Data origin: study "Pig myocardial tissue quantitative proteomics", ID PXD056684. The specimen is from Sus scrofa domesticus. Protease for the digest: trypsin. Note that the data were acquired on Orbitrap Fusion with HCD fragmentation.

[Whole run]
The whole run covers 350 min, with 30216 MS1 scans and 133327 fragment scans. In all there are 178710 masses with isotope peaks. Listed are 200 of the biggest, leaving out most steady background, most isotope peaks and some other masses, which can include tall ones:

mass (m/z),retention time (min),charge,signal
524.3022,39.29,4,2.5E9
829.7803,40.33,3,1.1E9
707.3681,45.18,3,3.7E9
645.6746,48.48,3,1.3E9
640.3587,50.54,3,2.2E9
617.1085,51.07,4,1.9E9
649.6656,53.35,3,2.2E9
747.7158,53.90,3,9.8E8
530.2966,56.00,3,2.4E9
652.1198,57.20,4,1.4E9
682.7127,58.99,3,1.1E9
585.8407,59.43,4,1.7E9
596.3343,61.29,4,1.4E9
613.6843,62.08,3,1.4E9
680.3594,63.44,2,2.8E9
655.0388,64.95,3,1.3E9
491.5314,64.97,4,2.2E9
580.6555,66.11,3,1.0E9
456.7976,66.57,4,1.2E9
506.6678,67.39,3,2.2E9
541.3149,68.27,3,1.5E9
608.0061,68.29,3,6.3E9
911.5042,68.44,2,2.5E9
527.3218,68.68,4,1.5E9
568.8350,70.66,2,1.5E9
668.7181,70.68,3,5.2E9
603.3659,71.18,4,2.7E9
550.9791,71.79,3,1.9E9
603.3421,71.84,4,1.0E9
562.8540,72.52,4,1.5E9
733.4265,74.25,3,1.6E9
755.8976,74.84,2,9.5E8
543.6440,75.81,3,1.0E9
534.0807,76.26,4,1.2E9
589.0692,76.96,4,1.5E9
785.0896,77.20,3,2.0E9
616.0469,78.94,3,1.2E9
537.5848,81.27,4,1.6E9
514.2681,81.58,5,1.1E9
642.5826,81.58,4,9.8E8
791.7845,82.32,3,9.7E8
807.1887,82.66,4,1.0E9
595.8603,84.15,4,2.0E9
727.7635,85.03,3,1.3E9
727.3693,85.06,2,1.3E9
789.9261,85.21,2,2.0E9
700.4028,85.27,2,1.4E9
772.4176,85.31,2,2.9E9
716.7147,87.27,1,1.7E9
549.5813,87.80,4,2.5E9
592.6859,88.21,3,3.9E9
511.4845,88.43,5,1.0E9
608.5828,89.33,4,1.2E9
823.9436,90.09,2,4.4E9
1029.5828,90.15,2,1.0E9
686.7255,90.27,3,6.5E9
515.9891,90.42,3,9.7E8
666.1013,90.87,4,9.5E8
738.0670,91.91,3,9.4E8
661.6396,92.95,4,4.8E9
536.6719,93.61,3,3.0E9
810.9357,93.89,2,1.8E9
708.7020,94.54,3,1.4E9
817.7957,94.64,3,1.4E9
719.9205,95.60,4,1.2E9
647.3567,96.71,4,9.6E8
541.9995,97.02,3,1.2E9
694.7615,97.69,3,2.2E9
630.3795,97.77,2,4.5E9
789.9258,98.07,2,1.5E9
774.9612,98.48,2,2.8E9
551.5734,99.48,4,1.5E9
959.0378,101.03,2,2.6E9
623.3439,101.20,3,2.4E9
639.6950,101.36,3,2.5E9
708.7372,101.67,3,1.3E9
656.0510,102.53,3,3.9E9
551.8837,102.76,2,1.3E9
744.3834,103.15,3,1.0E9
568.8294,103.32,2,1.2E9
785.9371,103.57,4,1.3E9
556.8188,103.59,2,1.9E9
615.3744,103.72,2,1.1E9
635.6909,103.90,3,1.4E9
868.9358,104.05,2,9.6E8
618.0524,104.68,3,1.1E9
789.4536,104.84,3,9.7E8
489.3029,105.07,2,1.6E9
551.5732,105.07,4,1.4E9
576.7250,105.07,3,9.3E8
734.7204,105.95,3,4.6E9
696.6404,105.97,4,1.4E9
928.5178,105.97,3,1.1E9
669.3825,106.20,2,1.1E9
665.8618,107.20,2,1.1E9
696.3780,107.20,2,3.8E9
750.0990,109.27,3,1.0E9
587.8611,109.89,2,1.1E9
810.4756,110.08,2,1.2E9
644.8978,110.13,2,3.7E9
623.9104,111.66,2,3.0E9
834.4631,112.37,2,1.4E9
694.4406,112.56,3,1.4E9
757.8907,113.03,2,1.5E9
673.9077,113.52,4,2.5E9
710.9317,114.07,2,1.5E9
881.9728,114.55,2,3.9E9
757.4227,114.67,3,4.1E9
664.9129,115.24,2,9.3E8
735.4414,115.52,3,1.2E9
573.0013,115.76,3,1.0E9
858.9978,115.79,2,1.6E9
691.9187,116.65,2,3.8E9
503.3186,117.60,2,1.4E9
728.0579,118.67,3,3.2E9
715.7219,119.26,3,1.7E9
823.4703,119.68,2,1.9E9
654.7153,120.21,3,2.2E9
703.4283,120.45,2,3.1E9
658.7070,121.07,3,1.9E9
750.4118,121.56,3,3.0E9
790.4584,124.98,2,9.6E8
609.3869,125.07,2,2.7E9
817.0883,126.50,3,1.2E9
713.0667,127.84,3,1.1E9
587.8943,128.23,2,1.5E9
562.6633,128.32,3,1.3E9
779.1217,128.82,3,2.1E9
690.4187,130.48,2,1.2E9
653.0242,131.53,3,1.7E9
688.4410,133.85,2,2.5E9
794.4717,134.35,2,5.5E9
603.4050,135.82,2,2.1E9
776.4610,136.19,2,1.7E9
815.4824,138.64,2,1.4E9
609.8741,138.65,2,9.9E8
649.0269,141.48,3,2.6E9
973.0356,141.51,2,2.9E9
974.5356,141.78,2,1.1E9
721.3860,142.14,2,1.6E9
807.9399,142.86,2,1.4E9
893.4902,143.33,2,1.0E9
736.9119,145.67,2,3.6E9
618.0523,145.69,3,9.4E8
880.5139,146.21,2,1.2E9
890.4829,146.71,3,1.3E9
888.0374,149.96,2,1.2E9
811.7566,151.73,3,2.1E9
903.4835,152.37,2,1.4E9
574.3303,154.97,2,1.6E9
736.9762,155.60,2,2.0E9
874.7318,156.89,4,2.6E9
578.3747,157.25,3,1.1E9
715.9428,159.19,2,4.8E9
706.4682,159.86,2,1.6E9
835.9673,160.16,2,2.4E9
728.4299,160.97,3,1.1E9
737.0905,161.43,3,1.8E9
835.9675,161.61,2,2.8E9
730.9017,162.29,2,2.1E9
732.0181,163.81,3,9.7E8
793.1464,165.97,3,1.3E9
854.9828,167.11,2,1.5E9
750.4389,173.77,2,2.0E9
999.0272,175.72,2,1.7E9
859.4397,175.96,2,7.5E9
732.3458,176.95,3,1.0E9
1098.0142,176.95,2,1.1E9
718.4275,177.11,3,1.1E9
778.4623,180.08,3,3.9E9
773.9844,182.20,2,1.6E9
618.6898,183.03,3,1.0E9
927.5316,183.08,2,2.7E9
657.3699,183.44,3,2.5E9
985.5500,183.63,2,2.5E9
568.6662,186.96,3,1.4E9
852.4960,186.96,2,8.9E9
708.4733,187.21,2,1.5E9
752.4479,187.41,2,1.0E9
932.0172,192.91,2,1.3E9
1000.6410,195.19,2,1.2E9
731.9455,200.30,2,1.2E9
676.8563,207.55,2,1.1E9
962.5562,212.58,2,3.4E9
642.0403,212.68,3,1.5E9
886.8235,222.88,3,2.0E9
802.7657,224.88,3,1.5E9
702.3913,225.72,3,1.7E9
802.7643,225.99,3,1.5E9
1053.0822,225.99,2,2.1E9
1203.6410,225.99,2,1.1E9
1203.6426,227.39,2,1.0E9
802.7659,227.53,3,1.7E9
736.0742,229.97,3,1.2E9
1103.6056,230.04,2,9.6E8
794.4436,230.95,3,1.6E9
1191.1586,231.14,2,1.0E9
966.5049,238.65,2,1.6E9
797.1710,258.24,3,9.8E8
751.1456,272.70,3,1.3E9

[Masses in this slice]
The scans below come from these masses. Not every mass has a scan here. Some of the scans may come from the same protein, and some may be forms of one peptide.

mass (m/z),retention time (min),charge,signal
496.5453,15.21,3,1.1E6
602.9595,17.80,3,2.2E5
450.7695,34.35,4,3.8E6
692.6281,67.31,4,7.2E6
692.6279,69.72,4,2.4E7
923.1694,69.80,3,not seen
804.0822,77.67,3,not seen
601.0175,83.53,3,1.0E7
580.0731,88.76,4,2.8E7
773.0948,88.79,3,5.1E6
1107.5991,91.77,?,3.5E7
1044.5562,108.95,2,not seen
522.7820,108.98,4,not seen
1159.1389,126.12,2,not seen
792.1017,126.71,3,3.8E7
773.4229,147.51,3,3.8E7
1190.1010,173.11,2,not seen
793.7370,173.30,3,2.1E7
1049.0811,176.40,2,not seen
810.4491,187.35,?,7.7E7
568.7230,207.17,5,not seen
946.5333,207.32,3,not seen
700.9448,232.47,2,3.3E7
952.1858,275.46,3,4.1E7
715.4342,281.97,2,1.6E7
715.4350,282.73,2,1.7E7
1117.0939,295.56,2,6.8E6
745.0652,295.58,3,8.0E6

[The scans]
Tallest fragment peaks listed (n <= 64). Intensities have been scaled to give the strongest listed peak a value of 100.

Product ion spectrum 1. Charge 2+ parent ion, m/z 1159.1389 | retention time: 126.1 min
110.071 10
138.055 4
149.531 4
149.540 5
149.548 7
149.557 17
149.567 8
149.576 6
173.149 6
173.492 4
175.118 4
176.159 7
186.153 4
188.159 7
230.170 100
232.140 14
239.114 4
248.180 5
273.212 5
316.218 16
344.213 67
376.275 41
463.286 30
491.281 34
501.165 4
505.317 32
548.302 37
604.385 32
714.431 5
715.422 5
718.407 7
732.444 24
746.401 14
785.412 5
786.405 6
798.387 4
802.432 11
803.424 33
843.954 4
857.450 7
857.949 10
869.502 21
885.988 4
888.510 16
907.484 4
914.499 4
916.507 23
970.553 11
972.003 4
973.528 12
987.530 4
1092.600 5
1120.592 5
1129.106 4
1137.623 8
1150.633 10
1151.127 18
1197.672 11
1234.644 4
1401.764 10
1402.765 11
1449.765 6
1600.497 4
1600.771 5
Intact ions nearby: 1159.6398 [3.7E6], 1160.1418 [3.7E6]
First choice: (+229.16)-NFGPTGIGFGGLTHQVEK(+229.16)
Estimated confidence: 0.99
Source protein: Cysteine and glycine rich protein 3 (CSRP3, F6Q6A7)
Peak identities:
m/z 376.275: y1
m/z 505.317: y2
m/z 604.385: y3
m/z 732.444: y4
m/z 869.502: y5
m/z 970.553: y6
m/z 1197.672: y9
m/z 1401.764: y11
m/z 987.530: y17++
m/z 344.213: b1
m/z 491.281: b2
m/z 548.302: b3
m/z 746.401: b5
m/z 803.424: b6
m/z 916.507: b7
m/z 973.528: b8
m/z 1120.592: b9
m/z 1234.644: b11
m/z 857.450: b15++
m/z 714.431: y4-H2O
m/z 715.422: y4-NH3
m/z 785.412: b6-H2O
m/z 316.218: a1
m/z 463.286: a2
m/z 718.407: a5
m/z 888.510: a7
m/z 1092.600: a9
m/z 1150.633: parent-NH3++
m/z 239.114: internal-TH
m/z 110.071: imm. H
m/z 230.170: whole tag
m/z 857.949: b15++ isotope
m/z 1151.127: parent-NH3++ isotope
m/z 1402.765: y11 isotope

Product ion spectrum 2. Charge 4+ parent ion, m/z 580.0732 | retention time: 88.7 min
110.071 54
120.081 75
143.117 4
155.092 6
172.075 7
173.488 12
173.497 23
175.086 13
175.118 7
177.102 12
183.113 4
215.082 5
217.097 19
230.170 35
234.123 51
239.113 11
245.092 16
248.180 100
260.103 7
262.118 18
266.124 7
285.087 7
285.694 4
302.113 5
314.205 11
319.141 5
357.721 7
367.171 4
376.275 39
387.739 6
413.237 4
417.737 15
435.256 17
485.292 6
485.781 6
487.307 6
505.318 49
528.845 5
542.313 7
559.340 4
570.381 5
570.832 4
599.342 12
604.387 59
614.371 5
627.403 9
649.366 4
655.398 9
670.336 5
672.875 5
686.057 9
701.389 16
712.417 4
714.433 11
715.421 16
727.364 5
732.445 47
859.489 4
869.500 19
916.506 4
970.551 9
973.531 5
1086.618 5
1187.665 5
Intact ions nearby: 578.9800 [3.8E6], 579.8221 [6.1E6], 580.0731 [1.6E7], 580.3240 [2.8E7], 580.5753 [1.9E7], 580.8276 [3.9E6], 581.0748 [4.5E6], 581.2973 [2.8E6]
Same neutral mass as scan 1, in a different charge state, but 37 min earlier. Shared peaks include scan 1's b7, b8, y1, y2, y3, y4, y5 and y6.
First choice: (+229.16)-NFGPTGIGFGGLTHQVEK(+229.16)
Estimated confidence: 0.99
Source protein: Cysteine and glycine rich protein 3 (CSRP3, F6Q6A7)
Peak identities:
m/z 376.275: y1
m/z 505.318: y2
m/z 604.387: y3
m/z 732.445: y4
m/z 869.500: y5
m/z 435.256: y5++
m/z 970.551: y6
m/z 485.781: y6++
m/z 570.832: y8++
m/z 599.342: y9++
m/z 672.875: y10++
m/z 701.389: y11++
m/z 916.506: b7
m/z 973.531: b8
m/z 487.307: y2-H2O
m/z 714.433: y4-H2O
m/z 715.421: y4-NH3
m/z 357.721: y4-H2O++
m/z 239.113: internal-TH
m/z 262.118: internal-GFG
m/z 266.124: internal-HQ
m/z 319.141: internal-GFGG
m/z 367.171: internal-THQ
m/z 110.071: imm. H
m/z 120.081: imm. F
m/z 230.170: whole tag

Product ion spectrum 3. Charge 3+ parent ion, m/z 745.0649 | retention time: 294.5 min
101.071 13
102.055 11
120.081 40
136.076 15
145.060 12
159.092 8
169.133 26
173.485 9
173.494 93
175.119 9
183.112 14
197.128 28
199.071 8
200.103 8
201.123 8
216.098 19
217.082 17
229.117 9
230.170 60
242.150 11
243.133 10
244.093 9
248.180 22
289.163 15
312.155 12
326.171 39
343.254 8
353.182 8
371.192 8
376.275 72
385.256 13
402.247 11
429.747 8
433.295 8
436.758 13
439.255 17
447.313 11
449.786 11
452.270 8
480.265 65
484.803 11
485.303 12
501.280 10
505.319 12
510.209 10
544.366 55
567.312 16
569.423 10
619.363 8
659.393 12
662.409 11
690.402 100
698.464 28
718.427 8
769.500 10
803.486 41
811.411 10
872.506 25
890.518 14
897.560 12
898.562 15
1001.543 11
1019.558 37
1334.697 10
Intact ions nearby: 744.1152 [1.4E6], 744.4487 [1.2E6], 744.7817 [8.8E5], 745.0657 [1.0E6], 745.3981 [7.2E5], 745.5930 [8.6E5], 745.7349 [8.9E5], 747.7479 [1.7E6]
First choice: (+229.16)-SYPLLSELSDPVELQVAGS
Estimated confidence: 0.90
Source protein: Alpha-1-B glycoprotein (A1BG, A0A8D0P4F3)
Peak identities:
m/z 480.265: b2
m/z 690.402: b4
m/z 803.486: b5
m/z 890.518: b6
m/z 1019.558: b7
m/z 1334.697: b10
m/z 145.060: y2-H2O
m/z 216.098: y3-H2O
m/z 872.506: b6-H2O
m/z 1001.543: b7-H2O
m/z 452.270: a2
m/z 662.409: a4
m/z 312.155: internal-DPV
m/z 326.171: internal-PVE
m/z 353.182: internal-ELQ-H2O
m/z 371.192: internal-ELQ
m/z 439.255: internal-PVEL
m/z 567.312: internal-PVELQ
m/z 101.071: imm. Q
m/z 102.055: imm. E
m/z 136.076: imm. Y
m/z 230.170: whole tag
Further peaks fit a co-eluting peptide: (+229.16)-LLLEAQAATGFLLDPAK(+229.16)/3 at m/z 743.78, with y1 376.275, y2 447.313, y3 544.366, b3 569.423, y4 659.393, b4 698.464, b5 769.500, b6 897.560

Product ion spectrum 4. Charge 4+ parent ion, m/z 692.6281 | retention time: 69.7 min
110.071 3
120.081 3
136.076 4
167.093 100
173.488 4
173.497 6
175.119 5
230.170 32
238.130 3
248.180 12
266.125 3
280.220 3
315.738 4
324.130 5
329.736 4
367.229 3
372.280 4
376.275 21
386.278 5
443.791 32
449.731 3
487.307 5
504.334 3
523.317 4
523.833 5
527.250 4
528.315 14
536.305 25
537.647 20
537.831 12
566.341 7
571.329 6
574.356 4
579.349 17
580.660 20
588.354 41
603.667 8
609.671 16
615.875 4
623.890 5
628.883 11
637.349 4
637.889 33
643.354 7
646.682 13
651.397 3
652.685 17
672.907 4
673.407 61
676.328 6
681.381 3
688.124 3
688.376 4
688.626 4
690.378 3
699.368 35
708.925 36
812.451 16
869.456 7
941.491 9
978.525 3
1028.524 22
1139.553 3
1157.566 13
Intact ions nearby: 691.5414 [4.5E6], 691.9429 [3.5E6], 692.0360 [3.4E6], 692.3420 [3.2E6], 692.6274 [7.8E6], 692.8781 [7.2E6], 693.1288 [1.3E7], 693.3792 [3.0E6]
First choice: (+229.16)-K(+229.16)ALDSTTVAAH(+57.02)ESEIYC(+57.02)K(+229.16)
Estimated confidence: 0.75
Source protein: Cysteine and glycine rich protein 3 (CSRP3, F6Q6A7), if the peptide is right
Peak identities:
m/z 376.275: y1
m/z 536.305: y2
m/z 699.368: y3
m/z 812.451: y4
m/z 941.491: y5
m/z 1028.524: y6
m/z 1157.566: y7
m/z 676.328: y8++
m/z 329.736: b2++
m/z 386.278: b3++
m/z 443.791: b4++
m/z 487.307: b5++
m/z 537.831: b6++
m/z 588.354: b7++
m/z 637.889: b8++
m/z 673.407: b9++
m/z 708.925: b10++
m/z 537.647: b11+++
m/z 580.660: b12+++
m/z 609.671: b13+++
m/z 978.525: b14++
m/z 652.685: b14+++
m/z 690.378: b15+++
m/z 1139.553: y7-H2O
m/z 579.349: b7-H2O++
m/z 628.883: b8-H2O++
m/z 688.124: parent-H2O++++
m/z 688.376: parent-NH3++++
m/z 238.130: internal-AH(+57.02)-CO
m/z 266.125: internal-AH(+57.02)
m/z 324.130: internal-H(+57.02)E
m/z 110.071: imm. H
m/z 136.076: imm. Y
m/z 230.170: whole tag
m/z 688.626: parent-NH3++++ isotope

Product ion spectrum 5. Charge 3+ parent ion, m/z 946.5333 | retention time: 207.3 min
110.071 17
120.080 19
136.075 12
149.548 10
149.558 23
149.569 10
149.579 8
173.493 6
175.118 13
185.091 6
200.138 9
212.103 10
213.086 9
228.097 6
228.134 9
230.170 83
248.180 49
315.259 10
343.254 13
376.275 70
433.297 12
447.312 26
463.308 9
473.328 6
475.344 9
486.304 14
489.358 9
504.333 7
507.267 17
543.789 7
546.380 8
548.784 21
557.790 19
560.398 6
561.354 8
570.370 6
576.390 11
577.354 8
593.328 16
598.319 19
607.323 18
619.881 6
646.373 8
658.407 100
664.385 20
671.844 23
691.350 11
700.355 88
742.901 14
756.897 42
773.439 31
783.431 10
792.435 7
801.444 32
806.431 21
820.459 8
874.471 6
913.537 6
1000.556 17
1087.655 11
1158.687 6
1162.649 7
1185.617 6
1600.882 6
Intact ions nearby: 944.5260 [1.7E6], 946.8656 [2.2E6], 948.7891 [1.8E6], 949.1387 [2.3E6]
First choice: (+229.16)-YALSHPDTVEGLVLINIDPNAK(+229.16)
Estimated confidence: 0.99
Source protein: Protein NDRG2 (NDRG2, A0A4X1UXH8)
Peak identities:
m/z 376.275: y1
m/z 447.312: y2
m/z 561.354: y3
m/z 658.407: y4
m/z 773.439: y5
m/z 1000.556: y7
m/z 577.354: b3
m/z 664.385: b4
m/z 801.444: b5
m/z 507.267: b7++
m/z 557.790: b8++
m/z 607.323: b9++
m/z 671.844: b10++
m/z 700.355: b11++
m/z 756.897: b12++
m/z 806.431: b13++
m/z 646.373: b4-H2O
m/z 783.431: b5-H2O
m/z 548.784: b8-H2O++
m/z 598.319: b9-H2O++
m/z 691.350: b11-H2O++
m/z 185.091: internal-PD-CO
m/z 200.138: internal-IN-CO
m/z 212.103: internal-PN
m/z 213.086: internal-PD
m/z 228.134: internal-IN
m/z 110.071: imm. H
m/z 136.075: imm. Y
m/z 230.170: whole tag

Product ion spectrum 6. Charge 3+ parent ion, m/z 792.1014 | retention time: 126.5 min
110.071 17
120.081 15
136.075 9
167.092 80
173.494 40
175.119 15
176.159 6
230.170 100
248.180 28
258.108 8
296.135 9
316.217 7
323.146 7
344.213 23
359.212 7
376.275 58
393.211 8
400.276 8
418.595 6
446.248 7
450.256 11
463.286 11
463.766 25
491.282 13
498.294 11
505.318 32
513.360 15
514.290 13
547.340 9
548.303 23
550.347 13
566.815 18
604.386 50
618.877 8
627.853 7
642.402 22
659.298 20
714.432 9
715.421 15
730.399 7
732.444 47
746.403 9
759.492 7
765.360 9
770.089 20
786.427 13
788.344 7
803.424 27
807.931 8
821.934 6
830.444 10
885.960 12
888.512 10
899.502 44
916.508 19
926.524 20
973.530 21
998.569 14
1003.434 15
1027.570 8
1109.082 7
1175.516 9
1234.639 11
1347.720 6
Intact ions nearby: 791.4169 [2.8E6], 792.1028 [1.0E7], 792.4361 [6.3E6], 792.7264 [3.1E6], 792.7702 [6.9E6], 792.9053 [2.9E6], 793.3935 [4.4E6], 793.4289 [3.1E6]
Against scan 2, this peptide measures about 57.02 Da heavier. Recurring here: scan 2's b7, b8, y1, y2, y3 and y4. Moved by the same mass, divided by the ion's charge: scan 2's y5 to 926.524, y5++ to 463.766, y6 to 1027.570, y6++ to 514.290, y9++ to 627.853.
First choice: (+229.16)-NFGPTGIGFGGLTH(+57.02)QVEK(+229.16)
Estimated confidence: 0.90
Source protein: Cysteine and glycine rich protein 3 (CSRP3, F6Q6A7)
Peak identities:
m/z 376.275: y1
m/z 505.318: y2
m/z 604.386: y3
m/z 732.444: y4
m/z 926.524: y5
m/z 463.766: y5++
m/z 1027.570: y6
m/z 514.290: y6++
m/z 627.853: y9++
m/z 344.213: b1
m/z 491.282: b2
m/z 548.303: b3
m/z 746.403: b5
m/z 803.424: b6
m/z 916.508: b7
m/z 973.530: b8
m/z 1234.639: b11
m/z 1347.720: b12
m/z 821.934: b14++
m/z 885.960: b15++
m/z 714.432: y4-H2O
m/z 715.421: y4-NH3
m/z 316.217: a1
m/z 463.286: a2
m/z 888.512: a7
m/z 296.135: internal-TH(+57.02)
m/z 323.146: internal-H(+57.02)Q
m/z 110.071: imm. H
m/z 120.081: imm. F
m/z 230.170: whole tag

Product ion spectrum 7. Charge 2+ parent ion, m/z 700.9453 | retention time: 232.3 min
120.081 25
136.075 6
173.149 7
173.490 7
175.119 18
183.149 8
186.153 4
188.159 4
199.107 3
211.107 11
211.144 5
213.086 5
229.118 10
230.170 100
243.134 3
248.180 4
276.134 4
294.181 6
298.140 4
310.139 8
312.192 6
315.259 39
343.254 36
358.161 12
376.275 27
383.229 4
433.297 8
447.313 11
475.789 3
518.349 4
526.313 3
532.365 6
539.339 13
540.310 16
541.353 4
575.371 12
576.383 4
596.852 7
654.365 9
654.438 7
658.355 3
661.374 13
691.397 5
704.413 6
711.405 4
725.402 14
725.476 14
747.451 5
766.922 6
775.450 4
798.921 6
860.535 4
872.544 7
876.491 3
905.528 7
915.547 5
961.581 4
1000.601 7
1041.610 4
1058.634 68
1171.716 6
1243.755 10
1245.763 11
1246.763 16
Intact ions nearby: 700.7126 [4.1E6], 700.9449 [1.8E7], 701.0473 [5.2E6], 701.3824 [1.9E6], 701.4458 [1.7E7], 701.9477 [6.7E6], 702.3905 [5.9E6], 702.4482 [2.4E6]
First choice: (+229.16)-LPTLAFQLLR
Estimated confidence: 0.99
Source protein: Alpha-1-B glycoprotein (A1BG, A0A8D0P4F3)
Peak identities:
m/z 175.119: y1
m/z 747.451: y6
m/z 860.535: y7
m/z 961.581: y8
m/z 1058.634: y9
m/z 343.254: b1
m/z 541.353: b3
m/z 654.438: b4
m/z 725.476: b5
m/z 872.544: b6
m/z 1000.601: b7
m/z 1041.610: y9-NH3
m/z 315.259: a1
m/z 294.181: internal-PTL-H2O
m/z 312.192: internal-PTL
m/z 383.229: internal-PTLA
m/z 658.355: internal-PTLAFQ
m/z 120.081: imm. F
m/z 230.170: whole tag

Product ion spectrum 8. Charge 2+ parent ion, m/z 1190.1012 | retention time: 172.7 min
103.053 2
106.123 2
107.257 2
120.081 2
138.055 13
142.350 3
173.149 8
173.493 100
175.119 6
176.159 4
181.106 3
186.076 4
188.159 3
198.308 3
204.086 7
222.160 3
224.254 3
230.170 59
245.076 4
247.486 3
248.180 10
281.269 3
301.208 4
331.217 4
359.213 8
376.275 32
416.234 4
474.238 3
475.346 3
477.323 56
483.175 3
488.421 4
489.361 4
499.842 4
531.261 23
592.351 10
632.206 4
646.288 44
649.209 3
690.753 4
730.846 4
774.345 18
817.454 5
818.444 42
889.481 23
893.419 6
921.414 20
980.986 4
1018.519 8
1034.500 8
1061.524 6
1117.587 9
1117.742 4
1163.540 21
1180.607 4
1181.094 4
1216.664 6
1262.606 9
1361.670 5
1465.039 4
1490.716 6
First choice: (+229.16)-EGDDQFLEVVEAPEDTK(+229.16)
Estimated confidence: 0.99
Source protein: Alpha-1-B glycoprotein (A1BG, A0A8D0P4F3)
Peak identities:
m/z 376.275: y1
m/z 477.323: y2
m/z 592.351: y3
m/z 818.444: y5
m/z 889.481: y6
m/z 1018.519: y7
m/z 1117.587: y8
m/z 1216.664: y9
m/z 359.213: b1
m/z 416.234: b2
m/z 531.261: b3
m/z 646.288: b4
m/z 774.345: b5
m/z 921.414: b6
m/z 1034.500: b7
m/z 1163.540: b8
m/z 1262.606: b9
m/z 1361.670: b10
m/z 1490.716: b11
m/z 331.217: a1
m/z 893.419: a6
m/z 1181.094: parent-H2O++
m/z 245.076: internal-ED
m/z 120.081: imm. F
m/z 230.170: whole tag

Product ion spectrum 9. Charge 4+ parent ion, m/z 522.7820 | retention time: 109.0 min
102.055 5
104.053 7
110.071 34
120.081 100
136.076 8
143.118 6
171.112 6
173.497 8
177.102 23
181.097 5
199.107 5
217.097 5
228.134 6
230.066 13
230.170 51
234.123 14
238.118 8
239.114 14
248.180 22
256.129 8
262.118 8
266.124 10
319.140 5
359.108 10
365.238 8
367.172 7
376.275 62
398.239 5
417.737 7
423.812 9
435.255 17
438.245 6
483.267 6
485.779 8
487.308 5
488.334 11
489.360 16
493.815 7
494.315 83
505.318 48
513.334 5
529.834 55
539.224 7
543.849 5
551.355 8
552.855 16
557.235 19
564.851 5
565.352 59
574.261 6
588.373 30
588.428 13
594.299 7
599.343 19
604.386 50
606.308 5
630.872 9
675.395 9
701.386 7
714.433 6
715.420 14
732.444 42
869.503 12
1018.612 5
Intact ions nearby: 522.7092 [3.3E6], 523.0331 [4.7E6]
Relative to scan 1, the neutral mass is about 229.16 Da lighter. Recurring here: scan 1's y1, y2, y3, y4 and y5. Moved by the same mass: scan 1's b2 to 262.118, b3 to 319.140, b6 to 574.261.
First choice: NFGPTGIGFGGLTHQVEK(+229.16)
Estimated confidence: 0.99
Source protein: Cysteine and glycine rich protein 3 (CSRP3, F6Q6A7)
Peak identities:
m/z 376.275: y1
m/z 505.318: y2
m/z 604.386: y3
m/z 732.444: y4
m/z 869.503: y5
m/z 435.255: y5++
m/z 485.779: y6++
m/z 599.343: y9++
m/z 701.386: y11++
m/z 262.118: b2
m/z 319.140: b3
m/z 574.261: b6
m/z 487.308: y2-H2O
m/z 714.433: y4-H2O
m/z 715.420: y4-NH3
m/z 557.235: b6-NH3
m/z 234.123: a2
m/z 143.118: internal-GI-CO
m/z 171.112: internal-GI
m/z 181.097: internal-PT-H2O
m/z 199.107: internal-PT
m/z 228.134: internal-QV
m/z 238.118: internal-GPT-H2O
m/z 239.114: internal-TH
m/z 256.129: internal-GPT
m/z 266.124: internal-HQ
m/z 367.172: internal-THQ
m/z 102.055: imm. E
m/z 110.071: imm. H
m/z 120.081: imm. F
m/z 230.170: whole tag

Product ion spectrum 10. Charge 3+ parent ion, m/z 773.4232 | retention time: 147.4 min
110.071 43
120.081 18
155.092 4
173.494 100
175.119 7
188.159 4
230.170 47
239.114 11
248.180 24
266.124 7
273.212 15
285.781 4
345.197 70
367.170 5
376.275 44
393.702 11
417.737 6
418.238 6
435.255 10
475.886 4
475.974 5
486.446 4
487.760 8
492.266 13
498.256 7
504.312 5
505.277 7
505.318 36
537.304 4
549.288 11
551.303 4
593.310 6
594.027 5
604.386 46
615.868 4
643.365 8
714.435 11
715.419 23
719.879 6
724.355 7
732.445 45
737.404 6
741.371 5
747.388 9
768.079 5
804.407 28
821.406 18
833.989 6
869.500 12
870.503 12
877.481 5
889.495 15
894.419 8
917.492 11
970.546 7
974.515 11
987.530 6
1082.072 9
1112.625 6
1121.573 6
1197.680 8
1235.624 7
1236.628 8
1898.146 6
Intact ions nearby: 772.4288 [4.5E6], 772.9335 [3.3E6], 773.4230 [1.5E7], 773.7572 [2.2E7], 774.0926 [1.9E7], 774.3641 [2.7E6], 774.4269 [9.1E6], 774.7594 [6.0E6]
Against scan 2, the neutral mass is about 0.98 Da heavier. Recurring here: scan 2's y1, y2, y3, y4, y5, y5++ and y6. Moved by the same mass: that scan's b7 to 917.492, b8 to 974.515.
First choice: (+229.16)-N(+0.98)FGPTGIGFGGLTHQVEK(+229.16)
Estimated confidence: 0.99
Source protein: Cysteine and glycine rich protein 3 (CSRP3, F6Q6A7)
Peak identities:
m/z 376.275: y1
m/z 505.318: y2
m/z 604.386: y3
m/z 732.445: y4
m/z 869.500: y5
m/z 435.255: y5++
m/z 970.546: y6
m/z 1197.680: y9
m/z 987.530: y17++
m/z 345.197: b1
m/z 492.266: b2
m/z 549.288: b3
m/z 747.388: b5
m/z 804.407: b6
m/z 917.492: b7
m/z 974.515: b8
m/z 1121.573: b9
m/z 1235.624: b11
m/z 714.435: y4-H2O
m/z 715.419: y4-NH3
m/z 889.495: a7
m/z 239.114: internal-TH
m/z 266.124: internal-HQ
m/z 367.170: internal-THQ
m/z 110.071: imm. H
m/z 120.081: imm. F
m/z 230.170: whole tag
m/z 870.503: y5 isotope
m/z 1236.628: b11 isotope

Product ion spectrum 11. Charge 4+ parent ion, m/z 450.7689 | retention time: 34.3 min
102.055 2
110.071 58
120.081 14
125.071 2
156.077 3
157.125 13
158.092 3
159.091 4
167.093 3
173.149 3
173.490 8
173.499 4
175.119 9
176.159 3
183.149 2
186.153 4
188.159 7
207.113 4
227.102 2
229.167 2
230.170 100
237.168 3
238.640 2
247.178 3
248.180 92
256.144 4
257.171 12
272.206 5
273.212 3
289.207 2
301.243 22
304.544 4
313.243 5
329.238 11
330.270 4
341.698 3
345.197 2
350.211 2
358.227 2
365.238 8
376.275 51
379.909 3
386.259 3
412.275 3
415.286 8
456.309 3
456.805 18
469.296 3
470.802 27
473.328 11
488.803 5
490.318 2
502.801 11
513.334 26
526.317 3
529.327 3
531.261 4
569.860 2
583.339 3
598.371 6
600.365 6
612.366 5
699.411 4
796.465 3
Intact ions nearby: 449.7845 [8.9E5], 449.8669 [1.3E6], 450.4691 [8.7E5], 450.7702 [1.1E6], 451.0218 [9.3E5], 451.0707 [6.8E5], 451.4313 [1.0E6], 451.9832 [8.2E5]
First choice: (+229.16)-VM(+15.99)GGGK(+229.16)PWHK(+229.16)
Estimated confidence: 0.99
Source protein: Cysteine and glycine rich protein 3 (CSRP3, F6Q6A7)
Peak identities:
m/z 376.275: y1
m/z 513.334: y2
m/z 257.171: y2++
m/z 699.411: y3
m/z 350.211: y3++
m/z 796.465: y4
m/z 329.238: b1
m/z 502.801: b6++
m/z 341.698: y3-NH3++
m/z 412.275: b2-CH4SO
m/z 469.296: b3-CH4SO
m/z 526.317: b4-CH4SO
m/z 583.339: b5-CH4SO
m/z 301.243: a1
m/z 529.327: internal-GGGK(+229.16)
m/z 110.071: imm. H
m/z 159.091: imm. W
m/z 230.170: whole tag

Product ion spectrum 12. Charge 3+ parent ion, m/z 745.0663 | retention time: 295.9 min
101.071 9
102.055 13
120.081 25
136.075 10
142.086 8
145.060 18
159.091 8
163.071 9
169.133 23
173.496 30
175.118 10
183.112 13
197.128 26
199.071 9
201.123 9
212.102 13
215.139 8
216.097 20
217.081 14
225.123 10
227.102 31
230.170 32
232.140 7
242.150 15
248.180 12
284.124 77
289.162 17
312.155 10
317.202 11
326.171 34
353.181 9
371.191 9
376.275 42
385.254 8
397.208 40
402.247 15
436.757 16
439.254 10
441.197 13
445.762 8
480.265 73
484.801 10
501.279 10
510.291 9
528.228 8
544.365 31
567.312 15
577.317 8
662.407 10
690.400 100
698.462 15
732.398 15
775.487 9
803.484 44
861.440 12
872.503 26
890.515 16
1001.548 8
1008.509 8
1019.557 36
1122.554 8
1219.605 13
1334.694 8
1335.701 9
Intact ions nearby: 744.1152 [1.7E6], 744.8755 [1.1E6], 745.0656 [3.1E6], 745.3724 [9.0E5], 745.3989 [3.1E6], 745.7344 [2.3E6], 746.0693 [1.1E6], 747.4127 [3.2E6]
Same precursor as scan 3. Recurring here: that scan's b2, b4, b5, b6, b7 and b10.
First choice: (+229.16)-SYPLLSELSDPVELQVAGS
Estimated confidence: 0.99
Source protein: Alpha-1-B glycoprotein (A1BG, A0A8D0P4F3)
Peak identities:
m/z 163.071: y2
m/z 317.202: b1
m/z 480.265: b2
m/z 577.317: b3
m/z 690.400: b4
m/z 803.484: b5
m/z 890.515: b6
m/z 1019.557: b7
m/z 1334.694: b10
m/z 145.060: y2-H2O
m/z 216.097: y3-H2O
m/z 872.503: b6-H2O
m/z 1001.548: b7-H2O
m/z 662.407: a4
m/z 775.487: a5
m/z 312.155: internal-DPV
m/z 326.171: internal-PVE
m/z 353.181: internal-ELQ-H2O
m/z 371.191: internal-ELQ
m/z 439.254: internal-PVEL
m/z 441.197: internal-DPVE
m/z 567.312: internal-PVELQ
m/z 101.071: imm. Q
m/z 102.055: imm. E
m/z 136.075: imm. Y
m/z 230.170: whole tag
m/z 1335.701: b10 isotope

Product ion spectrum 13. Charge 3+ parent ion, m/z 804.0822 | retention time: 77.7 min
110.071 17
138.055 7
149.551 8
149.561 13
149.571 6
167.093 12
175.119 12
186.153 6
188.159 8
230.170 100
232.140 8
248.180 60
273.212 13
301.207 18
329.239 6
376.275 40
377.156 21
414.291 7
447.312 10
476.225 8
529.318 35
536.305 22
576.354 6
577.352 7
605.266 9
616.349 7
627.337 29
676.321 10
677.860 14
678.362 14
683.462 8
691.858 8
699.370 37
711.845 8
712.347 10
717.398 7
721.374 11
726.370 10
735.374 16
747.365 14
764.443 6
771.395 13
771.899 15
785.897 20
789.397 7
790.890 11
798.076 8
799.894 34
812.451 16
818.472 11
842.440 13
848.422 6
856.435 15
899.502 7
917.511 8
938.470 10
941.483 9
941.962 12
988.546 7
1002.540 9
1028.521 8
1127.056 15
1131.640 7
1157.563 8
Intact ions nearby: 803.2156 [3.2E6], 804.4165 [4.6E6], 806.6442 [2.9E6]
First choice: (+229.16)-ALDSTTVAAH(+57.02)ESEIYC(+57.02)K(+229.16)
Estimated confidence: 0.90
Source protein: Cysteine and glycine rich protein 3 (CSRP3, F6Q6A7)
Peak identities:
m/z 376.275: y1
m/z 536.305: y2
m/z 699.370: y3
m/z 812.451: y4
m/z 1028.521: y6
m/z 1157.563: y7
m/z 676.321: y8++
m/z 711.845: y9++
m/z 747.365: y10++
m/z 301.207: b1
m/z 414.291: b2
m/z 529.318: b3
m/z 616.349: b4
m/z 717.398: b5
m/z 917.511: b7
m/z 988.546: b8
m/z 627.337: b10++
m/z 691.858: b11++
m/z 735.374: b12++
m/z 799.894: b13++
m/z 856.435: b14++
m/z 899.502: b7-H2O
m/z 726.370: b12-H2O++
m/z 790.890: b13-H2O++
m/z 273.212: a1
m/z 798.076: parent-H2O+++
m/z 110.071: imm. H
m/z 230.170: whole tag
m/z 712.347: y9++ isotope

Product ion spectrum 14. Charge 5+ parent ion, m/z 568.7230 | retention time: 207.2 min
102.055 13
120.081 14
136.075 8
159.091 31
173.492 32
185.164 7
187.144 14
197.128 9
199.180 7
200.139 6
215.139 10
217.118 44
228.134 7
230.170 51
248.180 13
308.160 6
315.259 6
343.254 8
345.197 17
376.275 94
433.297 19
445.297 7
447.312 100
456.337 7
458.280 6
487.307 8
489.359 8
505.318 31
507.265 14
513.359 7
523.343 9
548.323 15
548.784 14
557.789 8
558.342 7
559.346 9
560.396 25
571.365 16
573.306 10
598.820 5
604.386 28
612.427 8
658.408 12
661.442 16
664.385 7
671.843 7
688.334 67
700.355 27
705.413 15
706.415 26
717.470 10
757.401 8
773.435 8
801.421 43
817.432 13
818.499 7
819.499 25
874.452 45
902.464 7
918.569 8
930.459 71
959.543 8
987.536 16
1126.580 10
First choice: (+229.16)-YALSHPDTVEGLVLINIDPNAK(+229.16) selected as M+2
Estimated confidence: 0.90
Source protein: Protein NDRG2 (NDRG2, A0A4X1UXH8)
Peak identities:
m/z 376.275: y1
m/z 447.312: y2
m/z 658.408: y4
m/z 773.435: y5
m/z 664.385: b4
m/z 507.265: b7++
m/z 557.789: b8++
m/z 671.843: b10++
m/z 700.355: b11++
m/z 548.323: y8-H2O++
m/z 559.346: b3-H2O
m/z 548.784: b8-H2O++
m/z 102.055: imm. E
m/z 136.075: imm. Y
m/z 230.170: whole tag

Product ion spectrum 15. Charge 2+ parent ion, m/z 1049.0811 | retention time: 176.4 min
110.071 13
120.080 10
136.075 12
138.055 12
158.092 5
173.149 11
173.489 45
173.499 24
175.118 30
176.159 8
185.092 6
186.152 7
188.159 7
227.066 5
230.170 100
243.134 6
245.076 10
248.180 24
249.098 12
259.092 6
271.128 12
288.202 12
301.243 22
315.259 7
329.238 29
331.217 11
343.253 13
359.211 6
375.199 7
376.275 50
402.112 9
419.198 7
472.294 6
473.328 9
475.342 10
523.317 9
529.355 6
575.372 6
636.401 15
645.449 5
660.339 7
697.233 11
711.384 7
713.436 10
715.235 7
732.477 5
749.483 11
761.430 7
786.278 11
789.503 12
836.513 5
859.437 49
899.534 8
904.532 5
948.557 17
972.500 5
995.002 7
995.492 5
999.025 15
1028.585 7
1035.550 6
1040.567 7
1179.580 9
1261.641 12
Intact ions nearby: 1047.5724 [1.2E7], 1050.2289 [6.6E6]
First choice: (+229.16)-VHGLLSPEGTEALFELR
Estimated confidence: 0.99
Source protein: Alpha-1-B glycoprotein (A1BG, A0A8D0P4F3)
Peak identities:
m/z 175.118: y1
m/z 288.202: y2
m/z 1035.550: y9
m/z 1261.641: y11
m/z 329.238: b1
m/z 523.317: b3
m/z 636.401: b4
m/z 749.483: b5
m/z 836.513: b6
m/z 158.092: y1-NH3
m/z 301.243: a1
m/z 1040.567: parent-NH3++
m/z 110.071: imm. H
m/z 120.080: imm. F
m/z 230.170: whole tag

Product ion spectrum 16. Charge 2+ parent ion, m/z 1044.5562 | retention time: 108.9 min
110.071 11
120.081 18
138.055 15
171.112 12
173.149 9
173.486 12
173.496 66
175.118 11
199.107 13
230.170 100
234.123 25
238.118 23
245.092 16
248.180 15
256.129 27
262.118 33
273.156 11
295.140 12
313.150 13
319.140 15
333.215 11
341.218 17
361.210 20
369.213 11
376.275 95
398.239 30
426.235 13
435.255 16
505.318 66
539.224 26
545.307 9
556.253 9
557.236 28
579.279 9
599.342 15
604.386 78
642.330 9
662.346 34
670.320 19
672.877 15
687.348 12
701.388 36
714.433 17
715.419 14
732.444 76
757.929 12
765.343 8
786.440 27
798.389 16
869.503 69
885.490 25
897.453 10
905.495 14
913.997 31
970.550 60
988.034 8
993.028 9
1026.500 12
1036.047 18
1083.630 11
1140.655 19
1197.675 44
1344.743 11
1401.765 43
Same neutral mass as scan 9, at another charge and at about the same time. Recurring here: scan 9's b3, y1, y2, y3, y4, y5, y9++ and y11++.
First choice: NFGPTGIGFGGLTHQVEK(+229.16)
Estimated confidence: 0.99
Source protein: Cysteine and glycine rich protein 3 (CSRP3, F6Q6A7)
Peak identities:
m/z 376.275: y1
m/z 505.318: y2
m/z 604.386: y3
m/z 732.444: y4
m/z 869.503: y5
m/z 970.550: y6
m/z 1083.630: y7
m/z 1140.655: y8
m/z 1197.675: y9
m/z 599.342: y9++
m/z 1344.743: y10
m/z 672.877: y10++
m/z 1401.765: y11
m/z 701.388: y11++
m/z 757.929: y12++
m/z 786.440: y13++
m/z 885.490: y15++
m/z 913.997: y16++
m/z 262.118: b2
m/z 319.140: b3
m/z 687.348: b7
m/z 714.433: y4-H2O
m/z 715.419: y4-NH3
m/z 905.495: y16-NH3++
m/z 245.092: b2-NH3
m/z 556.253: b6-H2O
m/z 557.236: b6-NH3
m/z 670.320: b7-NH3
m/z 234.123: a2
m/z 1036.047: parent-NH3++
m/z 171.112: internal-GI
m/z 199.107: internal-PT
m/z 238.118: internal-GPT-H2O
m/z 256.129: internal-GPT
m/z 313.150: internal-GPTG
m/z 369.213: internal-PTGI
m/z 426.235: internal-PTGIG
m/z 110.071: imm. H
m/z 120.081: imm. F
m/z 230.170: whole tag

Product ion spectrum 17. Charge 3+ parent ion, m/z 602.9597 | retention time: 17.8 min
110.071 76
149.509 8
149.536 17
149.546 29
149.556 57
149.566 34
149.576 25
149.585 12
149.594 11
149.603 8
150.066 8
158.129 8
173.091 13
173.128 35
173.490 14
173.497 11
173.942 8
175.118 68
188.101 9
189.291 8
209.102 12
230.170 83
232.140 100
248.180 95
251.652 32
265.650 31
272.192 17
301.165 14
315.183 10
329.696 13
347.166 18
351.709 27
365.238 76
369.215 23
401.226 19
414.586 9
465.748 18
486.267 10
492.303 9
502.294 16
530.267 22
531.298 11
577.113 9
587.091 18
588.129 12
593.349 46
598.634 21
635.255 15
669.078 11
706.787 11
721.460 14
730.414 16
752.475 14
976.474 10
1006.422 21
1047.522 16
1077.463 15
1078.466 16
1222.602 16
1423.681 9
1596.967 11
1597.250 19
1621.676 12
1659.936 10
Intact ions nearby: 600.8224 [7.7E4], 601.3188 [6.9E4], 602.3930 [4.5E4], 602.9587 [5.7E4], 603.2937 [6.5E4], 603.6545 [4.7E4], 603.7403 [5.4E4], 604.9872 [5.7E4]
First choice: (+229.16)-TVYHAEEIQC(+57.02)N(+0.98)GR
Estimated confidence: 0.99
Source protein: Cysteine and glycine rich protein 3 (CSRP3, F6Q6A7)
Peak identities:
m/z 175.118: y1
m/z 232.140: y2
m/z 347.166: y3
m/z 635.255: y5
m/z 1006.422: y8
m/z 1077.463: y9
m/z 593.349: b3
m/z 730.414: b4
m/z 401.226: b5++
m/z 465.748: b6++
m/z 530.267: b7++
m/z 110.071: imm. H
m/z 230.170: whole tag
m/z 1078.466: y9 isotope

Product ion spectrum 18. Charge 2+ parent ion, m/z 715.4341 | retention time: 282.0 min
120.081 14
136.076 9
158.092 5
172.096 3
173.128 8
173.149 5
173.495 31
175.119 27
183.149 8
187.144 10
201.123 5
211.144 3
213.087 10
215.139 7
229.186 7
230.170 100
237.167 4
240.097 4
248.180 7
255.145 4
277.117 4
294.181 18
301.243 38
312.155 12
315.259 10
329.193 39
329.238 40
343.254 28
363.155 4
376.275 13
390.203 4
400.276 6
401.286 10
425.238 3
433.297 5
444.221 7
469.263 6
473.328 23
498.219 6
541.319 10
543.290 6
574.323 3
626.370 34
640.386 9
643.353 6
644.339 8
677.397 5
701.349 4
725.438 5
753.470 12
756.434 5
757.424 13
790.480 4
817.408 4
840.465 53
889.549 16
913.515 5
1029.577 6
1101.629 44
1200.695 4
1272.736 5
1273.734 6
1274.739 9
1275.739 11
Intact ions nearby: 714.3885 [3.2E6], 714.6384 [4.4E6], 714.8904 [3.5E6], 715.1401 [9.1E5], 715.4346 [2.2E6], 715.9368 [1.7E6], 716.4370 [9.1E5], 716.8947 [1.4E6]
First choice: (+229.16)-VPDVIFELLR
Estimated confidence: 0.99
Source protein: Alpha-1-B glycoprotein (A1BG, A0A8D0P4F3)
Peak identities:
m/z 175.119: y1
m/z 401.286: y3
m/z 677.397: y5
m/z 790.480: y6
m/z 889.549: y7
m/z 1101.629: y9
m/z 329.238: b1
m/z 541.319: b3
m/z 640.386: b4
m/z 753.470: b5
m/z 1029.577: b7
m/z 158.092: y1-NH3
m/z 301.243: a1
m/z 312.155: internal-PDV
m/z 390.203: internal-IFE
m/z 425.238: internal-PDVI
m/z 701.349: internal-PDVIFE
m/z 120.081: imm. F
m/z 230.170: whole tag
Further peaks fit a co-eluting peptide: (+229.16)-IPADVDPLTITSSLSSDGVLTVNGPR/4 at m/z 714.14, with y3 329.193, b4 626.370, y6 643.353, b5 725.438, y7 756.434, b6 840.465

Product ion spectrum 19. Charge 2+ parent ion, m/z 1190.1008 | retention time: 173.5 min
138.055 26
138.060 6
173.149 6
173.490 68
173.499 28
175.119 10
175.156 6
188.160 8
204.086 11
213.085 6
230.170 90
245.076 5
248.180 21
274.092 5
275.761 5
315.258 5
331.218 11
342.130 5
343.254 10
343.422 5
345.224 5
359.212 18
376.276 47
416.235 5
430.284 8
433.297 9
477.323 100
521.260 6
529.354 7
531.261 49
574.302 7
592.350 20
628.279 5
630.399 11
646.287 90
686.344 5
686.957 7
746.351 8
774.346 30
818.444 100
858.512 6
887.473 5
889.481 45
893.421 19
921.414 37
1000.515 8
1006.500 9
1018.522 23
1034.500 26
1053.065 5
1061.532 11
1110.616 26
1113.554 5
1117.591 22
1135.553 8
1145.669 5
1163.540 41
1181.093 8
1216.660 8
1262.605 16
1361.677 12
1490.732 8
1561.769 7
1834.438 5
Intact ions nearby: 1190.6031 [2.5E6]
The same precursor as scan 8. Shared peaks include that scan's y1, y2, y3, y5, y6, y7, y8 and y9.
First choice: (+229.16)-EGDDQFLEVVEAPEDTK(+229.16)
Estimated confidence: 0.99
Source protein: Alpha-1-B glycoprotein (A1BG, A0A8D0P4F3)
Peak identities:
m/z 376.276: y1
m/z 477.323: y2
m/z 592.350: y3
m/z 818.444: y5
m/z 889.481: y6
m/z 1018.522: y7
m/z 1117.591: y8
m/z 1216.660: y9
m/z 359.212: b1
m/z 416.235: b2
m/z 531.261: b3
m/z 646.287: b4
m/z 774.346: b5
m/z 921.414: b6
m/z 1034.500: b7
m/z 1163.540: b8
m/z 1262.605: b9
m/z 1361.677: b10
m/z 1490.732: b11
m/z 1561.769: b12
m/z 1000.515: y7-H2O
m/z 628.279: b4-H2O
m/z 331.218: a1
m/z 746.351: a5
m/z 893.421: a6
m/z 1006.500: a7
m/z 1135.553: a8
m/z 1181.093: parent-H2O++
m/z 245.076: internal-ED
m/z 342.130: internal-PED
m/z 230.170: whole tag

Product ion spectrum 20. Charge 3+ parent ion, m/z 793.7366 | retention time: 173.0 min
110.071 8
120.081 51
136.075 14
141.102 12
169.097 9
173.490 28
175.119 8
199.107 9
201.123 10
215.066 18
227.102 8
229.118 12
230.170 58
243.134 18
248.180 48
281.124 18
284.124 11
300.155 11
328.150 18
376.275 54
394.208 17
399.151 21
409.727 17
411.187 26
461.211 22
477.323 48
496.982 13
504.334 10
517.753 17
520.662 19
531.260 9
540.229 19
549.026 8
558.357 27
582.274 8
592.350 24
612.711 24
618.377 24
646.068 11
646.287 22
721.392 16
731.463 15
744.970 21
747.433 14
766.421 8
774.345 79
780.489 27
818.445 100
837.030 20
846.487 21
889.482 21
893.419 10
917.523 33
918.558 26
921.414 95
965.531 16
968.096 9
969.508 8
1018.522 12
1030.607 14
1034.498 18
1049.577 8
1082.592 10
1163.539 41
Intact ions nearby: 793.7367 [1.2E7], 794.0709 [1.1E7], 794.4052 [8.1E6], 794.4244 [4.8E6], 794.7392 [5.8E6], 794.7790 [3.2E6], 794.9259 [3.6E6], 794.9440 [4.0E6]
Same neutral mass as scan 8, in a different charge state and at about the same time. Recurring here: scan 8's b7, b8, y1, y2, y3, y5, y6 and y7.
First choice: (+229.16)-EGDDQFLEVVEAPEDTK(+229.16)
Estimated confidence: 0.99
Source protein: Alpha-1-B glycoprotein (A1BG, A0A8D0P4F3)
Peak identities:
m/z 376.275: y1
m/z 477.323: y2
m/z 592.350: y3
m/z 721.392: y4
m/z 818.445: y5
m/z 409.727: y5++
m/z 889.482: y6
m/z 1018.522: y7
m/z 531.260: b3
m/z 646.287: b4
m/z 774.345: b5
m/z 921.414: b6
m/z 1034.498: b7
m/z 1163.539: b8
m/z 893.419: a6
m/z 141.102: internal-AP-CO
m/z 169.097: internal-AP
m/z 199.107: internal-PE-CO
m/z 201.123: internal-EV-CO
m/z 227.102: internal-PE
m/z 229.118: internal-EV
m/z 243.134: internal-LE
m/z 300.155: internal-VEA
m/z 120.081: imm. F
m/z 230.170: whole tag

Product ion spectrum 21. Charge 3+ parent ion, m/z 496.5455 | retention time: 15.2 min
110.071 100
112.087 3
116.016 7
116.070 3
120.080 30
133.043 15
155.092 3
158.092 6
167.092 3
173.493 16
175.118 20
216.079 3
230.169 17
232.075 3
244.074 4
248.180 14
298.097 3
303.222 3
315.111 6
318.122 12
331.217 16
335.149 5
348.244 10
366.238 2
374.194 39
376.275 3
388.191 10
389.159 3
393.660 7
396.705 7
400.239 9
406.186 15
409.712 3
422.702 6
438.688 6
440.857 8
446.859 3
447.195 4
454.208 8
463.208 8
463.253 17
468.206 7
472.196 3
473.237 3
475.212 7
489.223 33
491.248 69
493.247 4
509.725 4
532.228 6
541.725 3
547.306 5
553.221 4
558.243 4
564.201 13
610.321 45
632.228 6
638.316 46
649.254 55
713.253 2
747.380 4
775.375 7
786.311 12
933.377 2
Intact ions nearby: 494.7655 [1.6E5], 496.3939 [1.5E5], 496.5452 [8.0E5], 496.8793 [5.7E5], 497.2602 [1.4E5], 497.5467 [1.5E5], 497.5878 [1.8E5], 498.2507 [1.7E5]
First choice: (+229.16)-TC(+57.02)FHC(+57.02)M(+15.99)AC(+57.02)R
Estimated confidence: 0.99
Source protein: Cysteine and glycine rich protein 3 (CSRP3, F6Q6A7)
Peak identities:
m/z 175.118: y1
m/z 335.149: y2
m/z 406.186: y3
m/z 553.221: y4
m/z 713.253: y5
m/z 331.217: b1
m/z 491.248: b2
m/z 638.316: b3
m/z 775.375: b4
m/z 388.191: b4++
m/z 468.206: b5++
m/z 541.725: b6++
m/z 158.092: y1-NH3
m/z 318.122: y2-NH3
m/z 389.159: y3-NH3
m/z 489.223: y4-CH4SO
m/z 649.254: y5-CH4SO
m/z 786.311: y6-CH4SO
m/z 933.377: y7-CH4SO
m/z 473.237: b2-H2O
m/z 303.222: a1
m/z 463.253: a2
m/z 610.321: a3
m/z 747.380: a4
m/z 475.212: parent-CH4SO+++
m/z 232.075: internal-AC(+57.02)
m/z 298.097: internal-HC(+57.02)
m/z 110.071: imm. H
m/z 112.087: imm. R-NH3
m/z 120.080: imm. F
m/z 133.043: imm. C(cam)
m/z 230.169: whole tag

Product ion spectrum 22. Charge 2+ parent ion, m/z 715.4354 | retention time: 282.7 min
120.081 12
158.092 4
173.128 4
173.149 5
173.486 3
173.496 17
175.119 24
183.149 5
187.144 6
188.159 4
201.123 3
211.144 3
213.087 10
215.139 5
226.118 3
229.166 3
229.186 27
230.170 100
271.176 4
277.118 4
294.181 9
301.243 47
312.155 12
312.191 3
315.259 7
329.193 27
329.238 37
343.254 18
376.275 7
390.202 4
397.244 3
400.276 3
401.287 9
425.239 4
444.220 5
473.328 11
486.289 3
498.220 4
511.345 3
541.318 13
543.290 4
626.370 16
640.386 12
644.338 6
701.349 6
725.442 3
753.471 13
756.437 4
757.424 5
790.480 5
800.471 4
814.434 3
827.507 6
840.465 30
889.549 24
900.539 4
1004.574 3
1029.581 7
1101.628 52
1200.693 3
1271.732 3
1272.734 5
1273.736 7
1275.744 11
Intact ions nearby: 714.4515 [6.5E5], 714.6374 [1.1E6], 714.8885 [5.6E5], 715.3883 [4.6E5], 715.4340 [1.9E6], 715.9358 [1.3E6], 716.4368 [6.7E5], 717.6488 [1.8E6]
The same precursor as scan 18. Shared peaks include scan 18's b4, b5, b7, y1, y3, y6, y7 and y9.
First choice: (+229.16)-VPDVIFELLR
Estimated confidence: 0.99
Source protein: Alpha-1-B glycoprotein (A1BG, A0A8D0P4F3)
Peak identities:
m/z 175.119: y1
m/z 401.287: y3
m/z 790.480: y6
m/z 889.549: y7
m/z 1004.574: y8
m/z 1101.628: y9
m/z 329.238: b1
m/z 541.318: b3
m/z 640.386: b4
m/z 753.471: b5
m/z 900.539: b6
m/z 1029.581: b7
m/z 158.092: y1-NH3
m/z 271.176: y2-NH3
m/z 301.243: a1
m/z 312.155: internal-PDV
m/z 390.202: internal-IFE
m/z 425.239: internal-PDVI
m/z 701.349: internal-PDVIFE
m/z 120.081: imm. F
m/z 230.170: whole tag

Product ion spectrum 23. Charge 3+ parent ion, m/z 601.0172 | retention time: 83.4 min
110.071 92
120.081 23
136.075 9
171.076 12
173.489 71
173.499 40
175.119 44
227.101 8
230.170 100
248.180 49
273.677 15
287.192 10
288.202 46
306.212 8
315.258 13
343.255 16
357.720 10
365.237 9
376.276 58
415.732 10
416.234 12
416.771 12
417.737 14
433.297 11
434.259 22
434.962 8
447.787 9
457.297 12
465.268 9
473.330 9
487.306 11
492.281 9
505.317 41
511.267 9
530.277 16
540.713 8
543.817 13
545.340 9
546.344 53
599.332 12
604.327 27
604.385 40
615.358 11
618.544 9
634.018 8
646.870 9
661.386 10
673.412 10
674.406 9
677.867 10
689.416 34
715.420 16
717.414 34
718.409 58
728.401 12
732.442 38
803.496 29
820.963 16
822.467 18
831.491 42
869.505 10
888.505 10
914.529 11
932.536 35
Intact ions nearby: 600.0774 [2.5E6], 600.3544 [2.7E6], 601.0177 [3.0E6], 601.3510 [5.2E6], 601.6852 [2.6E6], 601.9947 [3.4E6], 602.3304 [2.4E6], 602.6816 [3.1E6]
Compared with scan 16, the neutral mass is about 287.07 Da lighter. The peaks in common include that scan's y1, y2, y3, y4 and y5.
First choice: (+229.16)-GIGFGGLTHQVEK(+229.16)
Estimated confidence: 0.99
Source protein: Cysteine and glycine rich protein 3 (CSRP3, F6Q6A7)
Peak identities:
m/z 376.276: y1
m/z 505.317: y2
m/z 604.385: y3
m/z 732.442: y4
m/z 869.505: y5
m/z 287.192: b1
m/z 457.297: b3
m/z 661.386: b5
m/z 718.409: b6
m/z 831.491: b7
m/z 932.536: b8
m/z 599.332: b10++
m/z 487.306: y2-H2O
m/z 715.420: y4-NH3
m/z 357.720: y4-H2O++
m/z 914.529: b8-H2O
m/z 803.496: a7
m/z 110.071: imm. H
m/z 120.081: imm. F
m/z 230.170: whole tag

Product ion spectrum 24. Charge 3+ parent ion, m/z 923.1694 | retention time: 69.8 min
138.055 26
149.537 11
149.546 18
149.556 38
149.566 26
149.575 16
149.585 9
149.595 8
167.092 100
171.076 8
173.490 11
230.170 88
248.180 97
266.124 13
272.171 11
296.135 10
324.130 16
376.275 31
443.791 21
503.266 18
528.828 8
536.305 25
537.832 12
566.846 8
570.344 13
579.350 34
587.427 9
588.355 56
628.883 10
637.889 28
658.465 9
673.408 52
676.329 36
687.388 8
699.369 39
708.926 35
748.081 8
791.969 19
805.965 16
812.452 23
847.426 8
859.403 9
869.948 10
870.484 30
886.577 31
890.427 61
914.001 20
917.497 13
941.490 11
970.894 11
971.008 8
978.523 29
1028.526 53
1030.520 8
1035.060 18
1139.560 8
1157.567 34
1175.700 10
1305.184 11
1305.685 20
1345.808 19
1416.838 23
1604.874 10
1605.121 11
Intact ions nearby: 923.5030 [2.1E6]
Compared with scan 13, this peptide measures about 357.26 Da heavier. Shared peaks include that scan's y1, y2, y3, y4, y6, y7 and y8++. Moved by the same mass, divided by the ion's charge: scan 13's b1 to 658.465 (b2 here), b3 to 886.577 (b4 here), b8 to 1345.808 (b9 here), b10++ to 805.965 (b11++ here), b11++ to 870.484 (b12++ here).
First choice: (+229.16)-K(+229.16)ALDSTTVAAH(+57.02)ESEIYC(+57.02)K(+229.16)
Estimated confidence: 0.90
Source protein: Cysteine and glycine rich protein 3 (CSRP3, F6Q6A7)
Peak identities:
m/z 376.275: y1
m/z 536.305: y2
m/z 699.369: y3
m/z 812.452: y4
m/z 941.490: y5
m/z 1028.526: y6
m/z 1157.567: y7
m/z 676.329: y8++
m/z 847.426: y12++
m/z 587.427: b1
m/z 658.465: b2
m/z 886.577: b4
m/z 443.791: b4++
m/z 537.832: b6++
m/z 1175.700: b7
m/z 588.355: b7++
m/z 637.889: b8++
m/z 1345.808: b9
m/z 673.408: b9++
m/z 1416.838: b10
m/z 708.926: b10++
m/z 805.965: b11++
m/z 870.484: b12++
m/z 914.001: b13++
m/z 978.523: b14++
m/z 1035.060: b15++
m/z 1139.560: y7-H2O
m/z 528.828: b6-H2O++
m/z 579.350: b7-H2O++
m/z 628.883: b8-H2O++
m/z 917.497: parent-NH3+++
m/z 266.124: internal-AH(+57.02)
m/z 296.135: internal-H(+57.02)E-CO
m/z 324.130: internal-H(+57.02)E
m/z 230.170: whole tag

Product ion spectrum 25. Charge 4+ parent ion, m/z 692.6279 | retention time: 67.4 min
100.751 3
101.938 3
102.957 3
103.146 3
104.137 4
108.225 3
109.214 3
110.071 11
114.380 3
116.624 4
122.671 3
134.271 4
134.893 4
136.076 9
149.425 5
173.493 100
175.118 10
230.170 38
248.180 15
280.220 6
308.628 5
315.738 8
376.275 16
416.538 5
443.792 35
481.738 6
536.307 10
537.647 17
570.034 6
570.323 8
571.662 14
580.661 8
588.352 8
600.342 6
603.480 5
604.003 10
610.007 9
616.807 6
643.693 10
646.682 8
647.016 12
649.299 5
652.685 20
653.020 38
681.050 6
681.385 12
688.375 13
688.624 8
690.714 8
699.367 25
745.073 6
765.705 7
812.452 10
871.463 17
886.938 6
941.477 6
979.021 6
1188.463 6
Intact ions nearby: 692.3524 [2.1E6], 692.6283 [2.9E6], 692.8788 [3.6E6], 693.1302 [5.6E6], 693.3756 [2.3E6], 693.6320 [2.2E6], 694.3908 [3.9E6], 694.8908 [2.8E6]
First choice: (+229.16)-K(+229.16)ALDSTTVAAH(+57.02)ESEIYC(+57.02)K(+229.16)
Estimated confidence: 0.35
Source protein: Cysteine and glycine rich protein 3 (CSRP3, F6Q6A7), if the peptide is right
Peak identities:
m/z 376.275: y1
m/z 536.307: y2
m/z 699.367: y3
m/z 812.452: y4
m/z 443.792: b4++
m/z 588.352: b7++
m/z 537.647: b11+++
m/z 580.661: b12+++
m/z 652.685: b14+++
m/z 688.375: parent-NH3++++
m/z 110.071: imm. H
m/z 136.076: imm. Y
m/z 230.170: whole tag
m/z 653.020: b14+++ isotope
m/z 688.624: parent-NH3++++ isotope

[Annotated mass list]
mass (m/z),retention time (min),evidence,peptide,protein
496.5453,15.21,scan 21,(+229.16)-TC(+57.02)FHC(+57.02)M(+15.99)AC(+57.02)R,CSRP3
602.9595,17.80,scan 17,(+229.16)-TVYHAEEIQC(+57.02)N(+0.98)GR,CSRP3
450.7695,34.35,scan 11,(+229.16)-VM(+15.99)GGGK(+229.16)PWHK(+229.16),CSRP3
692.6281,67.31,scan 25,(+229.16)-K(+229.16)ALDSTTVAAH(+57.02)ESEIYC(+57.02)K(+229.16) (only a guess),"CSRP3, if the peptide is right"
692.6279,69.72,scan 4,(+229.16)-K(+229.16)ALDSTTVAAH(+57.02)ESEIYC(+57.02)K(+229.16) (uncertain),"CSRP3, if the peptide is right"
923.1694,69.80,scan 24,(+229.16)-K(+229.16)ALDSTTVAAH(+57.02)ESEIYC(+57.02)K(+229.16),CSRP3
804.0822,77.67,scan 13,(+229.16)-ALDSTTVAAH(+57.02)ESEIYC(+57.02)K(+229.16),CSRP3
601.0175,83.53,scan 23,(+229.16)-GIGFGGLTHQVEK(+229.16),CSRP3
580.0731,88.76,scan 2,(+229.16)-NFGPTGIGFGGLTHQVEK(+229.16),CSRP3
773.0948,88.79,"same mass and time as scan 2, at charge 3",(+229.16)-NFGPTGIGFGGLTHQVEK(+229.16),CSRP3
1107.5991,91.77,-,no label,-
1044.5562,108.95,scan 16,NFGPTGIGFGGLTHQVEK(+229.16),CSRP3
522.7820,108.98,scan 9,NFGPTGIGFGGLTHQVEK(+229.16),CSRP3
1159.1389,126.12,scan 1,(+229.16)-NFGPTGIGFGGLTHQVEK(+229.16),CSRP3
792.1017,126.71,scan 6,(+229.16)-NFGPTGIGFGGLTH(+57.02)QVEK(+229.16),CSRP3
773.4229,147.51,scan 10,(+229.16)-N(+0.98)FGPTGIGFGGLTHQVEK(+229.16),CSRP3
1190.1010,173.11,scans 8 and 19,(+229.16)-EGDDQFLEVVEAPEDTK(+229.16),A1BG
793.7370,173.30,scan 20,(+229.16)-EGDDQFLEVVEAPEDTK(+229.16),A1BG
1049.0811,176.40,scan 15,(+229.16)-VHGLLSPEGTEALFELR,A1BG
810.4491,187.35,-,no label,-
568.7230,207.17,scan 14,(+229.16)-YALSHPDTVEGLVLINIDPNAK(+229.16) selected as M+2,NDRG2
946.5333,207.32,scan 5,(+229.16)-YALSHPDTVEGLVLINIDPNAK(+229.16),NDRG2
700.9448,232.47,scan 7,(+229.16)-LPTLAFQLLR,A1BG
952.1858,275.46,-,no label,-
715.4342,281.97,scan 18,(+229.16)-VPDVIFELLR,A1BG
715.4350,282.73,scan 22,(+229.16)-VPDVIFELLR,A1BG
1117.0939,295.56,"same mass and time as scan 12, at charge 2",(+229.16)-SYPLLSELSDPVELQVAGS,A1BG
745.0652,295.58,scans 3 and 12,(+229.16)-SYPLLSELSDPVELQVAGS,A1BG

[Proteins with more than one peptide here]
- Scans 1, 2, 6, 9, 10, 11, 13, 16, 17, 21, 23 and 24: 7 peptides of Cysteine and glycine rich protein 3 (CSRP3, F6Q6A7). These scans cover residues 16-28, 33-59, 139-148 and 181-198 of its 200 residues. Scans 4 and 25 may belong here too.
- Scans 3, 7, 8, 12, 15, 18, 19, 20 and 22: 5 peptides of Alpha-1-B glycoprotein (A1BG, A0A8D0P4F3). These scans cover residues 53-62, 156-172, 365-381, 446-455 and 493-511 of its 511 residues.